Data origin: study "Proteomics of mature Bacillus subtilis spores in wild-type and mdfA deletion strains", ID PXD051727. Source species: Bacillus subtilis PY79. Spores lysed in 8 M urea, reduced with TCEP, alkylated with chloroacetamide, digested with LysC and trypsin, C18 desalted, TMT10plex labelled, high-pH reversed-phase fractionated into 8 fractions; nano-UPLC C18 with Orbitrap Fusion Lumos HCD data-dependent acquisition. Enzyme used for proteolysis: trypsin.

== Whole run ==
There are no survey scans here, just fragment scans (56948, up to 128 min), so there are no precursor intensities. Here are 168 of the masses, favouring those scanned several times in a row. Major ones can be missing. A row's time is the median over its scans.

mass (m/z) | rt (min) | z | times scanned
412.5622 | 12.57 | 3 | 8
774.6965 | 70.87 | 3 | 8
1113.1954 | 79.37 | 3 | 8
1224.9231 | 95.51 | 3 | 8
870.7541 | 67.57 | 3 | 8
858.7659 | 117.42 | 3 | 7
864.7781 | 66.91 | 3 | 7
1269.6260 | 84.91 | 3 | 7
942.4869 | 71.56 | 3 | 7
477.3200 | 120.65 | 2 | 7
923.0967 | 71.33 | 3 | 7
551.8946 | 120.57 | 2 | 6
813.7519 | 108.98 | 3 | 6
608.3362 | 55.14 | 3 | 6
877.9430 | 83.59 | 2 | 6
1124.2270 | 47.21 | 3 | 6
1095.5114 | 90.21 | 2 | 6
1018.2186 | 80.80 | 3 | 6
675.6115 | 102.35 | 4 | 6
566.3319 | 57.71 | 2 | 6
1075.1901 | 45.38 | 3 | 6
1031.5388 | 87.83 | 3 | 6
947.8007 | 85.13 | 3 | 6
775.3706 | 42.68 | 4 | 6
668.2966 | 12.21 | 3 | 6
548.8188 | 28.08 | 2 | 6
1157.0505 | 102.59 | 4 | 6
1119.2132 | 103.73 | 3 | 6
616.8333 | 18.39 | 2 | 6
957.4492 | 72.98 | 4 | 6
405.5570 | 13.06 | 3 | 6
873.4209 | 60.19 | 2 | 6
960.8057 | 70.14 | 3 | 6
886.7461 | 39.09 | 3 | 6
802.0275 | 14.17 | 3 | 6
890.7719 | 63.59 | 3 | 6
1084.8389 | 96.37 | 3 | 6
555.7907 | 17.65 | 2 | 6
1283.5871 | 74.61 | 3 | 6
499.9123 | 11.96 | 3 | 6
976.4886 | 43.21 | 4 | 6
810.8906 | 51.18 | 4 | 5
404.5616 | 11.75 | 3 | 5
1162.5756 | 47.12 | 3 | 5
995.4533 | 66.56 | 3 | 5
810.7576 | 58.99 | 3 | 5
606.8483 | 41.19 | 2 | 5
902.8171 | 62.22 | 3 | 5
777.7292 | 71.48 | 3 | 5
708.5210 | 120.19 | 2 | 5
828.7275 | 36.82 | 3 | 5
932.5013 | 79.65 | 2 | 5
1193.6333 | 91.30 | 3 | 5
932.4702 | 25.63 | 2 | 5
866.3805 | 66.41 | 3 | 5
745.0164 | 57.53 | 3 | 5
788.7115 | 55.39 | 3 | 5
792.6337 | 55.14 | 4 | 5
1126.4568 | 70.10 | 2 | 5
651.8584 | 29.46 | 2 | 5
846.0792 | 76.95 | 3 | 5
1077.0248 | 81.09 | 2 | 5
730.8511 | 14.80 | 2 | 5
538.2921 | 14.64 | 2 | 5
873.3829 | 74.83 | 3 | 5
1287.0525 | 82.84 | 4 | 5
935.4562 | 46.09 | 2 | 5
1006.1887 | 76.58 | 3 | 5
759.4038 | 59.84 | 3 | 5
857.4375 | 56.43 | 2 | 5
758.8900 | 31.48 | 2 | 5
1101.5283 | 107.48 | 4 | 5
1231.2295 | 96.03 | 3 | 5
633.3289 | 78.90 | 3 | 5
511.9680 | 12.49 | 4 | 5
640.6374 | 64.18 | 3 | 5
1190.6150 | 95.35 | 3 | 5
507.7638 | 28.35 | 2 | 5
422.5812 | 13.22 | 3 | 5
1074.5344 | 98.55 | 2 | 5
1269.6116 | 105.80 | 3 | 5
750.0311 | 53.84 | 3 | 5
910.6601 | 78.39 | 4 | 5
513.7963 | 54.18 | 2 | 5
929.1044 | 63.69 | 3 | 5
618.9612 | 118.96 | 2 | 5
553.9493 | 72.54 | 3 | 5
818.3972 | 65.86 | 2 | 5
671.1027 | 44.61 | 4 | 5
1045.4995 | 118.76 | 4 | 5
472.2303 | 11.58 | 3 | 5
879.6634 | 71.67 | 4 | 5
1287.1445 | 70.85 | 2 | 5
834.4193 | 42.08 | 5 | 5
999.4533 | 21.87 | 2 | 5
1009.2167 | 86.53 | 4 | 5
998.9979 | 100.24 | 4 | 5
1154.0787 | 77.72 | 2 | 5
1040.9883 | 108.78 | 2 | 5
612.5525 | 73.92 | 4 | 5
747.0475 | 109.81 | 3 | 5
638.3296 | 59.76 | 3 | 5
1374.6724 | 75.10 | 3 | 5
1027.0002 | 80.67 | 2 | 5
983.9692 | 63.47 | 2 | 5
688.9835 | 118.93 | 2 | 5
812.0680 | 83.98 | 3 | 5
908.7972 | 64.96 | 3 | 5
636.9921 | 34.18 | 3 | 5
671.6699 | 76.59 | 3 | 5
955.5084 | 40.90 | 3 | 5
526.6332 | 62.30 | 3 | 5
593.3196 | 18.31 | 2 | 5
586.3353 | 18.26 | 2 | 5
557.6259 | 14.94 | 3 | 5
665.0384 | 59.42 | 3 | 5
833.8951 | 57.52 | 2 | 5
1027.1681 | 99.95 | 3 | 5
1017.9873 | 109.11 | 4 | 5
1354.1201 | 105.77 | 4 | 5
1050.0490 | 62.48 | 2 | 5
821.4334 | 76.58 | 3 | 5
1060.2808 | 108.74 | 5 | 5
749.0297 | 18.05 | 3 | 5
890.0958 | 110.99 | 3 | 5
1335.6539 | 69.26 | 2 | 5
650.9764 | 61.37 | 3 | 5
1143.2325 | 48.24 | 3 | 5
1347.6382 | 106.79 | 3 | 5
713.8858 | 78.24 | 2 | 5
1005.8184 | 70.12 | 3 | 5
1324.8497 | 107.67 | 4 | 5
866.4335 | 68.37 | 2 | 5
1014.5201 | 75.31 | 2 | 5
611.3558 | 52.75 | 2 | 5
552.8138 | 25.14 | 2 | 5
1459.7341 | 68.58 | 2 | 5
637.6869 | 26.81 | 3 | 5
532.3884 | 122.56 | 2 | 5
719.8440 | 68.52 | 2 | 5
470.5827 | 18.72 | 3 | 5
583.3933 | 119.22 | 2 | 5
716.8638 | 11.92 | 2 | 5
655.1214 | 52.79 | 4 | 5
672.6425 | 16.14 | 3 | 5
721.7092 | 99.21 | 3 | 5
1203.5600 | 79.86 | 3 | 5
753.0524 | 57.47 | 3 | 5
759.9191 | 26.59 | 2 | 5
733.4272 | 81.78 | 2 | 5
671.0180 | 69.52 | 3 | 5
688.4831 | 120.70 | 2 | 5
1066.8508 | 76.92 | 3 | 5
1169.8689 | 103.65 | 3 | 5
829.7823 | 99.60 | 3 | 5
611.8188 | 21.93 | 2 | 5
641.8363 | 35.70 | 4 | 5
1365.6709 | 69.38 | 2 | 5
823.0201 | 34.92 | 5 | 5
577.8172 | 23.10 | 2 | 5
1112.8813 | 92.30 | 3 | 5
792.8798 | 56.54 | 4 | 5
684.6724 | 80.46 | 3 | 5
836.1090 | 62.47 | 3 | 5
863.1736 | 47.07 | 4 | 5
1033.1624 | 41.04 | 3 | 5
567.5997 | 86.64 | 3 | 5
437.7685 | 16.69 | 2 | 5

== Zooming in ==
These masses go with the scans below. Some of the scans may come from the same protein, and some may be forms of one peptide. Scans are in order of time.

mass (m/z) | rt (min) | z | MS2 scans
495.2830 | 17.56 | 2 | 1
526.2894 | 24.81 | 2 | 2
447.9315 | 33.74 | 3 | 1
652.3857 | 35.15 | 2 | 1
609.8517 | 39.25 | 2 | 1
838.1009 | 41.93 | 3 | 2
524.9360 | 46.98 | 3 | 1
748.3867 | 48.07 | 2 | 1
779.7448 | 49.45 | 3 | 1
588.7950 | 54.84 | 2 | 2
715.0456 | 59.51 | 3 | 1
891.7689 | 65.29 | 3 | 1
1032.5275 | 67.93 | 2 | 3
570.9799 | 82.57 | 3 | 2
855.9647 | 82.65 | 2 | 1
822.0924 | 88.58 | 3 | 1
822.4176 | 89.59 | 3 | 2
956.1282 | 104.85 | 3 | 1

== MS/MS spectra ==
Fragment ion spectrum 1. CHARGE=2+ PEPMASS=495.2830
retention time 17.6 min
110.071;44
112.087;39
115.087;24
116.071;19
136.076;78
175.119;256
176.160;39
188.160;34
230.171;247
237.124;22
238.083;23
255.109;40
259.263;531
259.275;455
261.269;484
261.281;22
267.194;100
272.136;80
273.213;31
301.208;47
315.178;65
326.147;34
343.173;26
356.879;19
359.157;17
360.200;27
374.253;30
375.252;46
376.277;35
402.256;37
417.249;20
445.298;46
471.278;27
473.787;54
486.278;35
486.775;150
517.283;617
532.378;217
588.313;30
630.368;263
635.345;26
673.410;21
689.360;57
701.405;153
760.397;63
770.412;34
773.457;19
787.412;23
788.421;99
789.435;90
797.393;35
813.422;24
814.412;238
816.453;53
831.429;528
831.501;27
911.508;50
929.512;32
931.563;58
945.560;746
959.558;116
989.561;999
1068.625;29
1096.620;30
Sequence: [TMT6plex]-ATDIANR [99%]
From: Putative cytochrome bd menaquinol oxidase subunit II (ythB, O34505)
Peak identities:
112.087,immonium R-NH3
175.119,y1
230.171,cleaved tag
272.136,y2-NH3
273.213,a1
301.208,b1
343.173,y3-NH3
360.200,y3
402.256,b2
486.278,precursor-H2O++
486.775,precursor-NH3++
517.283,b3
588.313,y5
630.368,b4
673.410,a5
689.360,y6
701.405,b5
989.561,precursor

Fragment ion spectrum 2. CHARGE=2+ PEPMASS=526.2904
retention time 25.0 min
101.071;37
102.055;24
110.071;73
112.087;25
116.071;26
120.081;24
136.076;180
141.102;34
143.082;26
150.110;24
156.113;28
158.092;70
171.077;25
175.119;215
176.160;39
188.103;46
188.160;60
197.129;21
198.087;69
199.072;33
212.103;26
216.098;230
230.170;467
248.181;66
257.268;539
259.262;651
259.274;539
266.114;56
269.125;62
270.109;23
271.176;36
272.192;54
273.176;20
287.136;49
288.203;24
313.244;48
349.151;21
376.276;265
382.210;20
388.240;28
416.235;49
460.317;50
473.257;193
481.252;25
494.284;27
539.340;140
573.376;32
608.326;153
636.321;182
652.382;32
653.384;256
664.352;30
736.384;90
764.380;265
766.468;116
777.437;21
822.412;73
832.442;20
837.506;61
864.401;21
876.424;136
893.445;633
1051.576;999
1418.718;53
Sequence: [TMT6plex]-GEGYQLR [98%]
From: Transcriptional regulatory protein YxdJ (yxdJ, P42421)
Peak identities:
101.071,immonium Q
102.055,immonium E
112.087,immonium R-NH3
136.076,immonium Y
158.092,y1-NH3
175.119,y1
230.170,cleaved tag
271.176,y2-NH3
288.203,y2
388.240,a2
416.235,b2
473.257,b3
608.326,a4
636.321,b4
736.384,a5
764.380,b5
1051.576,precursor

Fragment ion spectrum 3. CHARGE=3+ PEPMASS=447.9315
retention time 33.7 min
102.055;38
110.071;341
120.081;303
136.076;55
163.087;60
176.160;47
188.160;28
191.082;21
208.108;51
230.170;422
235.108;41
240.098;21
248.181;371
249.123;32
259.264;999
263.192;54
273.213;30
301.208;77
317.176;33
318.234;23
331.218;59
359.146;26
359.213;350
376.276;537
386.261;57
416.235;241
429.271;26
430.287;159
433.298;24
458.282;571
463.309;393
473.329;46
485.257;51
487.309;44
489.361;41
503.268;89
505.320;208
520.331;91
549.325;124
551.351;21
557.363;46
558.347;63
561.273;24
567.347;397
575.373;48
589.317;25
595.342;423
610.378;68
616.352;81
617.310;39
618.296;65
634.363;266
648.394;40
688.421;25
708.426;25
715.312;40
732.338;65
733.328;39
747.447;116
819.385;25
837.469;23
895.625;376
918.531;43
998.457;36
Sequence: [TMT6plex]-EVHLEEK[TMT6plex] [80%]; [TMT6plex]-VEHLEEK[TMT6plex] [20%]
The fragments do not clearly separate these candidates.
From: SkfA peptide export ATP-binding protein SkfE (skfE, O31427), if the peptide is right
Peak identities under the best match:
102.055,immonium E
110.071,immonium H
230.170,cleaved tag
331.218,a1
359.213,b1
376.276,y1
430.287,a2
458.282,b2
487.309,y2-H2O
505.320,y2
567.347,a3
595.342,b3
616.352,y3-H2O
634.363,y3
708.426,b4
747.447,y4
837.469,b5

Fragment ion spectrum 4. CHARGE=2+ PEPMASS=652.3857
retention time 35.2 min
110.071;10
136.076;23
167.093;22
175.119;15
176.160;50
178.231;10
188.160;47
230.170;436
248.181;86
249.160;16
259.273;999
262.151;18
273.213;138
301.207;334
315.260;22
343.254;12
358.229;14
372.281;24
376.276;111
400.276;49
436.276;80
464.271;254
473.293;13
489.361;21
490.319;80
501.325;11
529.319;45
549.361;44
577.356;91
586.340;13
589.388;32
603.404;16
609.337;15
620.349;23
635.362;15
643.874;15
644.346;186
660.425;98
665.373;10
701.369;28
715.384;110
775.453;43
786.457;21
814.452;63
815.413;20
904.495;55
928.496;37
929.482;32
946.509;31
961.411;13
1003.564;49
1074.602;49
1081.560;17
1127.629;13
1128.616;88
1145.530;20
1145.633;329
Sequence: [TMT6plex]-AVEDAVNK[TMT6plex] [99%]
From: 3-isopropylmalate dehydrogenase (leuB, P05645)
Peak identities:
230.170,cleaved tag
273.213,a1
301.207,b1
372.281,a2
376.276,y1
400.276,b2
473.293,y2-NH3
490.319,y2
501.325,a3
529.319,b3
589.388,y3
643.874,precursor-NH3++
644.346,b4
660.425,y4
715.384,b5
775.453,y5
786.457,a6
814.452,b6
904.495,y6
928.496,b7
1003.564,y7

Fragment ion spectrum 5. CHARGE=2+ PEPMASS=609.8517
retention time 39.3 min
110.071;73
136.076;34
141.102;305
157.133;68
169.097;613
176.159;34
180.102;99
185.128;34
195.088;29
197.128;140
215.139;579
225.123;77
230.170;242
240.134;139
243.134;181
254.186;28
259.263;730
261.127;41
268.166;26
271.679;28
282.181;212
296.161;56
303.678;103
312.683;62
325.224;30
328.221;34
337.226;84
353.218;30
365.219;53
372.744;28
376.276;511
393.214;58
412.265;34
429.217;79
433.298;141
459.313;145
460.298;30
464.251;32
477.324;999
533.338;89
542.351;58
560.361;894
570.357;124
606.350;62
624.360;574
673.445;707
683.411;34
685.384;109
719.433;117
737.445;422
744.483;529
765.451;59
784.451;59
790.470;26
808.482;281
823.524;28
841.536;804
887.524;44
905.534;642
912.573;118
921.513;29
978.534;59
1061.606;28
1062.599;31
Sequence: EIAPALM[Oxidation]TK[TMT6plex] [99%]
From: Large ribosomal subunit protein uL5 (rplE, P12877)
Peak identities:
215.139,a2
225.123,b2-H2O
230.170,cleaved tag
240.134,int(APA)
243.134,b2
282.181,int(IAP)
296.161,b3-H2O
353.218,int(IAPA)
376.276,y1
393.214,b4-H2O
429.217,int(PALM[Oxidation])
459.313,y2-H2O
460.298,y2-NH3
464.251,b5-H2O
477.324,y2
560.361,y3-CH4SO
606.350,y3-H2O
624.360,y3
673.445,y4-CH4SO
719.433,y4-H2O
737.445,y4
744.483,y5-CH4SO
790.470,y5-H2O
808.482,y5
841.536,y6-CH4SO
887.524,y6-H2O
905.534,y6
912.573,y7-CH4SO

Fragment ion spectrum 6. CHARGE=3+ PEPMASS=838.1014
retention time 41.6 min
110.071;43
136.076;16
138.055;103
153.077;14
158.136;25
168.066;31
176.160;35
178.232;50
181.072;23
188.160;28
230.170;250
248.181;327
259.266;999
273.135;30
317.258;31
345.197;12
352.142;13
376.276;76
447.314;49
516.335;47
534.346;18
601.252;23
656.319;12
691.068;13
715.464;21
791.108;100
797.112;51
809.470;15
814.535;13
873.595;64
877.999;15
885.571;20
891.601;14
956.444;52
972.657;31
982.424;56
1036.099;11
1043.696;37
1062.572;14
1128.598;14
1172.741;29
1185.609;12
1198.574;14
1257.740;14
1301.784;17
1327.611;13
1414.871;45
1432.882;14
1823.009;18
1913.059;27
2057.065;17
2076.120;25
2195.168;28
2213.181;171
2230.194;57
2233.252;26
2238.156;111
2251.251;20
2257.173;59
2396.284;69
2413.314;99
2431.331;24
Sequence: no reliable match

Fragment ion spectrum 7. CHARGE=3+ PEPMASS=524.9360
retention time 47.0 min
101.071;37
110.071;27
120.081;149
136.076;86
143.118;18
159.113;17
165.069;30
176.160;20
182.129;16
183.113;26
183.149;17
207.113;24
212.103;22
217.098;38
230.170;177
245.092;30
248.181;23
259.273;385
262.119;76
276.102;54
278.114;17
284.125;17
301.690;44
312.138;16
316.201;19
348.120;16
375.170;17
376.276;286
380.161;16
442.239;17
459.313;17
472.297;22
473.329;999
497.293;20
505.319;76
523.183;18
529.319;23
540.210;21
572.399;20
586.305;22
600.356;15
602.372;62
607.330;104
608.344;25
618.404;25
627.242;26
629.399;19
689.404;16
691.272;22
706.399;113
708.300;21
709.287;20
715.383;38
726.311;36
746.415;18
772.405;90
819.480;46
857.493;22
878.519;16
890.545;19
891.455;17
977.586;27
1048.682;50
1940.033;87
Sequence: FNYDSVM[Oxidation]QVPK[TMT6plex] [99%]
From: Large ribosomal subunit protein uL5 (rplE, P12877)
Peak identities:
101.071,immonium Q
120.081,immonium F
136.076,immonium Y
230.170,cleaved tag
245.092,b2-NH3
262.119,b2
276.102,int(M[Oxidation]Q)
278.114,int(NY)
375.170,int(VM[Oxidation]Q)
376.276,y1
473.329,y2
523.183,b4-NH3
540.210,b4
572.399,y3
627.242,b5
708.300,b6-H2O
709.287,b6-NH3
726.311,b6

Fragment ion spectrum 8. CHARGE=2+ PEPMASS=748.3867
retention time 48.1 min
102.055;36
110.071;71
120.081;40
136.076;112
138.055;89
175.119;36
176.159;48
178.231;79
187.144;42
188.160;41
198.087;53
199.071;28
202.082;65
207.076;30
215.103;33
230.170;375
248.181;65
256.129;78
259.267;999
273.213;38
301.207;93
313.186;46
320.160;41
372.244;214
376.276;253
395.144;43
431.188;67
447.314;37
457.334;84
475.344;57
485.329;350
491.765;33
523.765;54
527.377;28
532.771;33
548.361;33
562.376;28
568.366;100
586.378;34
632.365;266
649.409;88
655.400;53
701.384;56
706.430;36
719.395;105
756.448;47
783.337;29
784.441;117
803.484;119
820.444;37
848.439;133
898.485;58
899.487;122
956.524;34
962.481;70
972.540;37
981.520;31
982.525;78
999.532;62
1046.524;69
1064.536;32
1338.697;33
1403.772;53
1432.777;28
Sequence: [TMT6plex]-AAIM[Oxidation]SENTISNV isolated at M+1 [95%]
From: 3-isopropylmalate dehydrogenase (leuB, P05645)
Peak identities:
102.055,immonium E
215.103,y2-NH3
230.170,cleaved tag
273.213,a1
301.207,b1
372.244,b2
457.334,a3
485.329,b3
568.366,b4-CH4SO
632.365,b4
655.400,b5-CH4SO
701.384,b5-H2O
719.395,b5
784.441,b6-CH4SO
820.444,a6
848.439,b6
898.485,b7-CH4SO
899.487,b7-CH4SO 13C
962.481,b7
999.532,b8-CH4SO

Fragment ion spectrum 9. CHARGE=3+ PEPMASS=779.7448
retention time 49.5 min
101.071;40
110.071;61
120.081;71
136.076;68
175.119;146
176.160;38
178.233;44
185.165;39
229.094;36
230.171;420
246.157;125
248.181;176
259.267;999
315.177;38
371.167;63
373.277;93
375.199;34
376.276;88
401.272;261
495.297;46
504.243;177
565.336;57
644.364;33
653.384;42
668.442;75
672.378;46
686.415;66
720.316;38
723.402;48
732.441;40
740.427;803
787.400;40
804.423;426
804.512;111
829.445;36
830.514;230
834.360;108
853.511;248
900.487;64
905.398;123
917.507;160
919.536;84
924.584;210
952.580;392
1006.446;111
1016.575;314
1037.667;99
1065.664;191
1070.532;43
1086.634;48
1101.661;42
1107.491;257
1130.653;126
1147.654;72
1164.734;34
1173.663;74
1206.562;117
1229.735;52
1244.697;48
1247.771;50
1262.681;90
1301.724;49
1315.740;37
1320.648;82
Sequence: [TMT6plex]-VRGM[Oxidation]DIVIVTTANTDEEAR isolated at M+2 [99%]
From: Large ribosomal subunit protein uL5 (rplE, P12877)
Peak identities:
175.119,y1
230.171,cleaved tag
246.157,y2
375.199,y3
504.243,y4
565.336,b8++
720.316,y6
740.427,b5-CH4SO
787.400,b5-NH3
804.423,b5
834.360,y7
853.511,b6-CH4SO
900.487,b6-NH3
905.398,y8
917.507,b6
952.580,b7-CH4SO
1006.446,y9
1016.575,b7
1065.664,b8-CH4SO
1107.491,y10
1164.734,b9-CH4SO
1206.562,y11

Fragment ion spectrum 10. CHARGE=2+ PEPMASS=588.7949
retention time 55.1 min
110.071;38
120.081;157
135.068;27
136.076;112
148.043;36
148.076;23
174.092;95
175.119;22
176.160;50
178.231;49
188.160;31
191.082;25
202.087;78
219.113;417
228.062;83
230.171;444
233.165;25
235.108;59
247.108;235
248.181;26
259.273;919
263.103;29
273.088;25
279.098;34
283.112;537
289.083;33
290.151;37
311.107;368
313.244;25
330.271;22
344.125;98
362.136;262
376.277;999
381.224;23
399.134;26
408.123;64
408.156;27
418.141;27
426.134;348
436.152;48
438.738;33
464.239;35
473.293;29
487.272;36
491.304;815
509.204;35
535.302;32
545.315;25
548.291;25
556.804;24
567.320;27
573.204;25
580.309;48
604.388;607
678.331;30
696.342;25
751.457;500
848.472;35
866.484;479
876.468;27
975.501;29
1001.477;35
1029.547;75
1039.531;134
Sequence: M[Oxidation]YDFLDK[TMT6plex] [99%]
From: Large ribosomal subunit protein uL5 (rplE, P12877)
Peak identities:
120.081,immonium F
136.076,immonium Y
230.171,cleaved tag
235.108,int(DF-CO)
247.108,b2-CH4SO
263.103,int(DF)
279.098,int(YD)
283.112,a2
311.107,b2
362.136,b3-CH4SO
376.277,y1
408.123,b3-H2O
426.134,b3
473.293,y2-H2O
491.304,y2
509.204,b4-CH4SO
573.204,b4
604.388,y3
751.457,y4
848.472,y5-H2O
866.484,y5
1029.547,y6

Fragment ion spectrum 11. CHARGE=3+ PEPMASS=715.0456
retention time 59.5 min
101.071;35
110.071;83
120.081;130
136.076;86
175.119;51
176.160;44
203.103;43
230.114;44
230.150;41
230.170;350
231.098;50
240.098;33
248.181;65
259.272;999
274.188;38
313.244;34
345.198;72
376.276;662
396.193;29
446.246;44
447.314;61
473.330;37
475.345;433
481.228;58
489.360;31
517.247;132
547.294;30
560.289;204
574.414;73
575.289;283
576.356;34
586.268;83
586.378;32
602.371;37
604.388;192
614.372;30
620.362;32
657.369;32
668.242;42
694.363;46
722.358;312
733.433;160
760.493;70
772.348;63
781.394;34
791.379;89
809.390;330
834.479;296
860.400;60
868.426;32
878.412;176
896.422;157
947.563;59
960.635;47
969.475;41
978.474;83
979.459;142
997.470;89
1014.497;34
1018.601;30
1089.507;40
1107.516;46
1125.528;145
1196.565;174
Sequence: [TMT6plex]-SEEFSSTQAITEEVK[TMT6plex] [99%]
From: 3-isopropylmalate dehydrogenase (leuB, P05645)
Peak identities:
101.071,immonium Q
120.081,immonium F
203.103,int(TE-CO)
230.114,int(TQ)
230.170,cleaved tag
231.098,int(TE)
376.276,y1
446.246,b2
475.345,y2
547.294,a3
575.289,b3
586.378,y3-H2O
604.388,y3
694.363,a4
722.358,b4
733.433,y4
781.394,a5
791.379,b5-H2O
809.390,b5
834.479,y5
868.426,a6
878.412,b6-H2O
896.422,b6
947.563,y6
969.475,a7
979.459,b7-H2O
997.470,b7
1018.601,y7
1107.516,b8-H2O
1125.528,b8
1196.565,b9

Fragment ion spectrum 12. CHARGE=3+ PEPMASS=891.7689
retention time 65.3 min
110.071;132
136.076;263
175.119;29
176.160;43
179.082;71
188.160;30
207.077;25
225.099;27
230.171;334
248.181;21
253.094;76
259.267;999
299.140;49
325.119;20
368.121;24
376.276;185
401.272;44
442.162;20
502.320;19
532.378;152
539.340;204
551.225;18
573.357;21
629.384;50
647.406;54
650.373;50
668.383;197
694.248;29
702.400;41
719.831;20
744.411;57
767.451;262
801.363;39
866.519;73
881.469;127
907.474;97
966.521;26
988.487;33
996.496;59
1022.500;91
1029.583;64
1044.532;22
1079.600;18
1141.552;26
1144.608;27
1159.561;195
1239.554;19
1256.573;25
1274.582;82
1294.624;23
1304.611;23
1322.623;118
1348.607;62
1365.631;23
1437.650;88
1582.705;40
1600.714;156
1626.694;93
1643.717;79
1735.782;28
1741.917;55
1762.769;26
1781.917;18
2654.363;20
Sequence: unassigned

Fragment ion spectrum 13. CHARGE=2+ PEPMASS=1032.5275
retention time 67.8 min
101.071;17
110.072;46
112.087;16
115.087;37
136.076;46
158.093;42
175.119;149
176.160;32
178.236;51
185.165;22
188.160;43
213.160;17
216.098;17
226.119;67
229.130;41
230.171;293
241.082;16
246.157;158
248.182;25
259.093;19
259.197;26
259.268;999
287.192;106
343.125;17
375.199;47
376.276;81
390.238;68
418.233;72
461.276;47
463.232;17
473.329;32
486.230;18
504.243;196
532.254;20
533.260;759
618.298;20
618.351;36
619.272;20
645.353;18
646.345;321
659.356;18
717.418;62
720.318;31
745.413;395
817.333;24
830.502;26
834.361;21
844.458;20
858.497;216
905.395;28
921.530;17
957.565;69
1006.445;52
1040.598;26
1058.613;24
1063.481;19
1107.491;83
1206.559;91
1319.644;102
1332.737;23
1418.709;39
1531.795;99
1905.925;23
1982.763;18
Sequence: [TMT6plex]-GMDIVIVTTANTDEEAR [99%]
From: Large ribosomal subunit protein uL5 (rplE, P12877)
Peak identities:
112.087,immonium R-NH3
158.093,y1-NH3
175.119,y1
185.165,int(IV-CO)
213.160,int(IV)
216.098,int(NT)
229.130,y2-NH3
230.171,cleaved tag
241.082,int(EE-H2O)
246.157,y2
259.093,int(EE)
259.197,a1
287.192,b1
375.199,y3
390.238,a2
418.233,b2
486.230,y4-H2O
504.243,y4
533.260,b3
618.351,a4
619.272,y5
646.345,b4
717.418,a5
720.318,y6
745.413,b5
817.333,y7-NH3
830.502,a6
834.361,y7
858.497,b6
905.395,y8
957.565,b7
1006.445,y9
1040.598,b8-H2O
1058.613,b8
1107.491,y10
1206.559,y11
1319.644,y12
1418.709,y13
1531.795,y14

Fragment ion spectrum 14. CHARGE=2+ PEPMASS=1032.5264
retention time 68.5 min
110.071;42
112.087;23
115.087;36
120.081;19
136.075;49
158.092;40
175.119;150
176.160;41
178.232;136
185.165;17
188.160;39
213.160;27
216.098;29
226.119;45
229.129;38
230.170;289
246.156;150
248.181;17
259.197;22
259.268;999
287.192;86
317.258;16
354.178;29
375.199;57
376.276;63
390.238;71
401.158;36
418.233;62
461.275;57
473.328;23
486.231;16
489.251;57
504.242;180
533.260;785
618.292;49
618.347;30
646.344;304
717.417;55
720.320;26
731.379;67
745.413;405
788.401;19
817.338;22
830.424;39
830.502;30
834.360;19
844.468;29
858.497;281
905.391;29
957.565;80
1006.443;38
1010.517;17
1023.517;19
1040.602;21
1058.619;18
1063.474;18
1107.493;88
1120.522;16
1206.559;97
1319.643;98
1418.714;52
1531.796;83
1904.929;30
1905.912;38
The same precursor as scan 13. Recurring here: that scan's y7, y8, y9, y10, y11, y12, y13 and y14.
Sequence: [TMT6plex]-GMDIVIVTTANTDEEAR [99%]
From: Large ribosomal subunit protein uL5 (rplE, P12877)
Peak identities:
112.087,immonium R-NH3
158.092,y1-NH3
175.119,y1
185.165,int(IV-CO)
213.160,int(IV)
216.098,int(NT)
229.129,y2-NH3
230.170,cleaved tag
246.156,y2
259.197,a1
287.192,b1
375.199,y3
390.238,a2
418.233,b2
486.231,y4-H2O
504.242,y4
533.260,b3
618.347,a4
646.344,b4
717.417,a5
720.320,y6
745.413,b5
817.338,y7-NH3
830.502,a6
834.360,y7
858.497,b6
905.391,y8
957.565,b7
1006.443,y9
1023.517,precursor-H2O++
1040.602,b8-H2O
1058.619,b8
1107.493,y10
1206.559,y11
1319.643,y12
1418.714,y13
1531.796,y14

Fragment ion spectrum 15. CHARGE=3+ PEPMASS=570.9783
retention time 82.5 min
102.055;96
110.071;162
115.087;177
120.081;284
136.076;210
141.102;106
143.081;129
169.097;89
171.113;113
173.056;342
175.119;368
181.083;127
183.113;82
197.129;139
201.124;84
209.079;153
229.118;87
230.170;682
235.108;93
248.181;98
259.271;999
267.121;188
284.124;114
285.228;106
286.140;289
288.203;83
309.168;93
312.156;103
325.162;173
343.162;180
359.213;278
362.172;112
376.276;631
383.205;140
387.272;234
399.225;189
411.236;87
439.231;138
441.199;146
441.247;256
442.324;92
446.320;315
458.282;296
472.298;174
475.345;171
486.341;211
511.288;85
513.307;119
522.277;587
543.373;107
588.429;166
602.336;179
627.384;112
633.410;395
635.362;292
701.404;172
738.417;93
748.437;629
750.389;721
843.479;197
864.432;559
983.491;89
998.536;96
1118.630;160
Sequence: [TMT6plex]-EYIDNVDFVIVR [99%]
From: 3-isopropylmalate dehydrogenase (leuB, P05645)
Peak identities:
102.055,immonium E
120.081,immonium F
136.076,immonium Y
175.119,y1
230.170,cleaved tag
343.162,int(IDN)
359.213,b1
362.172,int(VDF)
387.272,y3
486.341,y4
522.277,b2
633.410,y5
635.362,b3
748.437,y6
750.389,b4
864.432,b5

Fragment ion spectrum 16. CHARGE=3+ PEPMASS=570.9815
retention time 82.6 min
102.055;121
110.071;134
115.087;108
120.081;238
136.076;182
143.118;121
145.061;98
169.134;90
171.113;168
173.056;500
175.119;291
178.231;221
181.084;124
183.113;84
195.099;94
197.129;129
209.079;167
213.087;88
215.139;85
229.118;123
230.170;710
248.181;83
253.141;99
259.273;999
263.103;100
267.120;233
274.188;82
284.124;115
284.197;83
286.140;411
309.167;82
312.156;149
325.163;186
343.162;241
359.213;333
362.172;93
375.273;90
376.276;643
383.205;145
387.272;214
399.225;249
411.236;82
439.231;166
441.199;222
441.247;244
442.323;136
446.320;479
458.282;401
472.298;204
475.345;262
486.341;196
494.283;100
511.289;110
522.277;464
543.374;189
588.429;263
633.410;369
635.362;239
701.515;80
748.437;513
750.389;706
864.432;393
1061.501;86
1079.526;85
The same precursor as scan 15 and at about the same time. The peaks in common include scan 15's b3, b4, b5, y1, y3, y4, y5 and y6.
Sequence: [TMT6plex]-EYIDNVDFVIVR [99%]
From: 3-isopropylmalate dehydrogenase (leuB, P05645)
Peak identities:
102.055,immonium E
120.081,immonium F
136.076,immonium Y
175.119,y1
230.170,cleaved tag
274.188,y2
343.162,int(IDN)
359.213,b1
362.172,int(VDF)
387.272,y3
486.341,y4
494.283,a2
522.277,b2
633.410,y5
635.362,b3
748.437,y6
750.389,b4
864.432,b5
1061.501,b7-NH3

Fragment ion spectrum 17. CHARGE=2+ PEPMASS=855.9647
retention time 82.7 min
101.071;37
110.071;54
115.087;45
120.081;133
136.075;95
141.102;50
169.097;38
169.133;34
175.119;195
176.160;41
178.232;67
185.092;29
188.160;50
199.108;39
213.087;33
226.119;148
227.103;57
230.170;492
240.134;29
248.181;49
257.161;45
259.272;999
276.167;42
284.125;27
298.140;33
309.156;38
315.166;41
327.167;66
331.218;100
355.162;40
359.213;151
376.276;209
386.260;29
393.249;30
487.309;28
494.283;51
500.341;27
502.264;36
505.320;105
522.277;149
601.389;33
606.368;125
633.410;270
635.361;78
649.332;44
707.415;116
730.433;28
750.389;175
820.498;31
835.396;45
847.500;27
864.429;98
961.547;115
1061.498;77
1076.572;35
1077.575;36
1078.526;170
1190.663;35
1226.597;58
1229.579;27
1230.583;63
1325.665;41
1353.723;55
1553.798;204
The same neutral mass as scan 15, at another charge and at about the same time. The peaks in common include that scan's b1, b2, b3, b4, b5, y1 and y5.
Sequence: [TMT6plex]-EYIDNVDFVIVR [99%]
From: 3-isopropylmalate dehydrogenase (leuB, P05645)
Peak identities:
120.081,immonium F
136.075,immonium Y
175.119,y1
230.170,cleaved tag
257.161,y2-NH3
331.218,a1
359.213,b1
494.283,a2
522.277,b2
633.410,y5
635.361,b3
750.389,b4
847.500,y7
864.429,b5
961.547,y8
1061.498,b7-NH3
1076.572,y9
1077.575,y9 13C
1078.526,b7

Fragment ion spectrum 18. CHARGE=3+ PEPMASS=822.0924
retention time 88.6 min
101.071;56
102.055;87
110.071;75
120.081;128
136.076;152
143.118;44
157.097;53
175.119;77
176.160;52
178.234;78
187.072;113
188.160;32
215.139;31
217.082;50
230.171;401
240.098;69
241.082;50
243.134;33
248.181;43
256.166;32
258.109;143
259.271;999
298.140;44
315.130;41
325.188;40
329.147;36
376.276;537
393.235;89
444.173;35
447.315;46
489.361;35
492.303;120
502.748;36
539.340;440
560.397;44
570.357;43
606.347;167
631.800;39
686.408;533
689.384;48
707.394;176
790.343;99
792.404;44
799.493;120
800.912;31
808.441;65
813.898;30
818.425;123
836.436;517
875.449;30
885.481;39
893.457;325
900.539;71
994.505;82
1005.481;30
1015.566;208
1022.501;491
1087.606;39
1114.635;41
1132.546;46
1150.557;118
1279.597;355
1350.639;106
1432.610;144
Sequence: [TMT6plex]-YVNTEGEQEAVDTLFYK[TMT6plex] [99%]
From: 3-isopropylmalate dehydrogenase (leuB, P05645)
Peak identities:
101.071,immonium Q
102.055,immonium E
120.081,immonium F
136.076,immonium Y
187.072,int(EG)
215.139,int(TL)
217.082,int(DT)
230.171,cleaved tag
240.098,int(EQ-H2O)
258.109,int(EQ)
315.130,int(GEQ)
329.147,int(QEA)
376.276,y1
393.235,b1
444.173,int(EGEQ)
492.303,b2
539.340,y2
606.347,b3
686.408,y3
689.384,b4-H2O
707.394,b4
799.493,y4
808.441,a5
818.425,b5-H2O
836.436,b5
875.449,b6-H2O
893.457,b6
900.539,y5
994.505,a7
1005.481,b7-NH3
1015.566,y6
1022.501,b7
1114.635,y7
1132.546,b8-H2O
1150.557,b8
1279.597,b9
1350.639,b10

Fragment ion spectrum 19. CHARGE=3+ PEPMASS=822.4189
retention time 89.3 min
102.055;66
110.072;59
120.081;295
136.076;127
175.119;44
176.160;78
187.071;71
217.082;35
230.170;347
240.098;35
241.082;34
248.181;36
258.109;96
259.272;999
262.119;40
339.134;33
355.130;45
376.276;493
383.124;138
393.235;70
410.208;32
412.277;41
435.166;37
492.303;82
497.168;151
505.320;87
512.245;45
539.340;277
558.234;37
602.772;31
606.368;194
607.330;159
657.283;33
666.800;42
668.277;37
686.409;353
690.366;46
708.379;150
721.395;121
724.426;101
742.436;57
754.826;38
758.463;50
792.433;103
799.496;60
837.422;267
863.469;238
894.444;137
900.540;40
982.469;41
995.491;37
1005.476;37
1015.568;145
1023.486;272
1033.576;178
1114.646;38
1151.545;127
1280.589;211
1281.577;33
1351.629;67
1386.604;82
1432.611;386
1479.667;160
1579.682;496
Relative to scan 18, this peptide measures about 0.98 Da heavier. Shared peaks include that scan's b2, y1, y2, y3, y4, y5, y6 and y7. Moved by the same mass: scan 18's b3 to 607.330, b4 to 708.379, b5 to 837.422, b6 to 894.444, b7 to 1023.486.
Sequence: [TMT6plex]-YVN[Deamidated]TEGEQEAVDTLFYK[TMT6plex] [99%]
From: 3-isopropylmalate dehydrogenase (leuB, P05645)
Peak identities:
102.055,immonium E
120.081,immonium F
136.076,immonium Y
187.071,int(EG)
217.082,int(N[Deamidated]T)
230.170,cleaved tag
240.098,int(EQ-H2O)
258.109,int(EQ)
376.276,y1
393.235,b1
492.303,b2
539.340,y2
607.330,b3
686.409,y3
690.366,b4-H2O
708.379,b4
799.496,y4
837.422,b5
894.444,b6
900.540,y5
995.491,a7
1005.476,b7-H2O
1015.568,y6
1023.486,b7
1114.646,y7
1151.545,b8
1280.589,b9
1351.629,b10

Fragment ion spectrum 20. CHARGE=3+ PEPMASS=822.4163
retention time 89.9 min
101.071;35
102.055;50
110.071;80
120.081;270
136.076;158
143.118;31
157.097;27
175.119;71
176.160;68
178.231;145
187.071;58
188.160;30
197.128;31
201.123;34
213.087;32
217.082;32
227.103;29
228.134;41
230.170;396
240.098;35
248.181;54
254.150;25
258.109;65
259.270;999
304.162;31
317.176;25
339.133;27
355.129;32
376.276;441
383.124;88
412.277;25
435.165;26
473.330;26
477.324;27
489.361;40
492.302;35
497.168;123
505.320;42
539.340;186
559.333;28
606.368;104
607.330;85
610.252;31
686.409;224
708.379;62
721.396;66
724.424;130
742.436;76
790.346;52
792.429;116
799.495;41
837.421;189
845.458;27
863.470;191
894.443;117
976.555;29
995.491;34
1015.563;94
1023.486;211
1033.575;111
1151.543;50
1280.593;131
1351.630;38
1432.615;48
The same precursor as scan 19. The peaks in common include scan 19's b8, b9, b10, y1, y2, y3, y4 and y6.
Sequence: [TMT6plex]-YVN[Deamidated]TEGEQEAVDTLFYK[TMT6plex] [99%]
From: 3-isopropylmalate dehydrogenase (leuB, P05645)
Peak identities:
101.071,immonium Q
102.055,immonium E
120.081,immonium F
136.076,immonium Y
230.170,cleaved tag
376.276,y1
492.302,b2
539.340,y2
607.330,b3
686.409,y3
708.379,b4
799.495,y4
837.421,b5
894.443,b6
995.491,a7
1015.563,y6
1023.486,b7
1151.543,b8
1280.593,b9
1351.630,b10

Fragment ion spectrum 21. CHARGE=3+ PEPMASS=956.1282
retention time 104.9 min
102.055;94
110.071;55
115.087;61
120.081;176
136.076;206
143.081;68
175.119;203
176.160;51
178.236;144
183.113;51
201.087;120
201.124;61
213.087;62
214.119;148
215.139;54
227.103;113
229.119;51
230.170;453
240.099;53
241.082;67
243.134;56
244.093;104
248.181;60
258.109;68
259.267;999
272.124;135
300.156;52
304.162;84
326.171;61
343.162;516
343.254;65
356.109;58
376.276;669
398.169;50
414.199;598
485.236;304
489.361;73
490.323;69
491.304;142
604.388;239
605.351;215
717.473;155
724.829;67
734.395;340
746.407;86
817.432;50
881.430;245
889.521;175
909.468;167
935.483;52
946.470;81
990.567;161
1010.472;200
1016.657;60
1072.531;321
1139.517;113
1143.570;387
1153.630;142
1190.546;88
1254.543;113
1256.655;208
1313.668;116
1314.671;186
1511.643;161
Sequence: [TMT6plex]-LFDEM[Oxidation]EEDQEVLAYYSLLEER [90%]
From: Regulatory protein RapK (rapK, O34930)
Peak identities:
102.055,immonium E
120.081,immonium F
136.076,immonium Y
175.119,y1
230.170,cleaved tag
304.162,y2
343.254,b1
398.169,int(AYY)
490.323,b2
605.351,b3
734.395,b4
746.407,y6
817.432,b5-CH4SO
881.430,b5
909.468,y7
946.470,b6-CH4SO
1010.472,b6
1072.531,y8
1139.517,b7
1143.570,y9
1190.546,b8-CH4SO
1254.543,b8
1256.655,y10
1511.643,b10

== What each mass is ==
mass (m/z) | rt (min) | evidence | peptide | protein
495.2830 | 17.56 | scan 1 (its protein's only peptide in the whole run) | [TMT6plex]-ATDIANR | ythB (rests on one peptide)
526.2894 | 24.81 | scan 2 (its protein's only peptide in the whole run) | [TMT6plex]-GEGYQLR | yxdJ (rests on one peptide)
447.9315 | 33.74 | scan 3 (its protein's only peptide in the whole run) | [TMT6plex]-EVHLEEK[TMT6plex] (uncertain) | skfE, if the peptide is right (rests on one peptide)
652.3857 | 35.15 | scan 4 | [TMT6plex]-AVEDAVNK[TMT6plex] | leuB
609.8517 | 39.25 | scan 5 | EIAPALM[Oxidation]TK[TMT6plex] | rplE
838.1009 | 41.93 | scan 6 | unknown | -
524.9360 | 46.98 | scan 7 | FNYDSVM[Oxidation]QVPK[TMT6plex] | rplE
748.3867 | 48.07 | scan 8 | [TMT6plex]-AAIM[Oxidation]SENTISNV isolated at M+1 | leuB
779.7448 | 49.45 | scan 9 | [TMT6plex]-VRGM[Oxidation]DIVIVTTANTDEEAR isolated at M+2 | rplE
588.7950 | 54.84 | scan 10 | M[Oxidation]YDFLDK[TMT6plex] | rplE
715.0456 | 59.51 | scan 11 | [TMT6plex]-SEEFSSTQAITEEVK[TMT6plex] | leuB
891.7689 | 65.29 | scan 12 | unknown | -
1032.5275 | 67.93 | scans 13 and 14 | [TMT6plex]-GMDIVIVTTANTDEEAR | rplE
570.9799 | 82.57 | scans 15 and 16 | [TMT6plex]-EYIDNVDFVIVR | leuB
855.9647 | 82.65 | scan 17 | [TMT6plex]-EYIDNVDFVIVR | leuB
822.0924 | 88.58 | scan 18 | [TMT6plex]-YVNTEGEQEAVDTLFYK[TMT6plex] | leuB
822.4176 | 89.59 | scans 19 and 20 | [TMT6plex]-YVN[Deamidated]TEGEQEAVDTLFYK[TMT6plex] | leuB
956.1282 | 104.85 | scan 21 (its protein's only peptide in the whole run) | [TMT6plex]-LFDEM[Oxidation]EEDQEVLAYYSLLEER | rapK (rests on one peptide)

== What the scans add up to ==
- Scans 4, 8, 11, 15, 16, 17, 18, 19 and 20: 5 peptides of 3-isopropylmalate dehydrogenase (leuB, P05645). These scans cover residues 123-134, 149-165, 318-325 and 339-365 of its 365 residues.
- Scans 5, 7, 9, 10, 13 and 14: 5 peptides of Large ribosomal subunit protein uL5 (rplE, P12877). These scans cover residues 11-30, 96-102 and 149-167 of its 179 residues.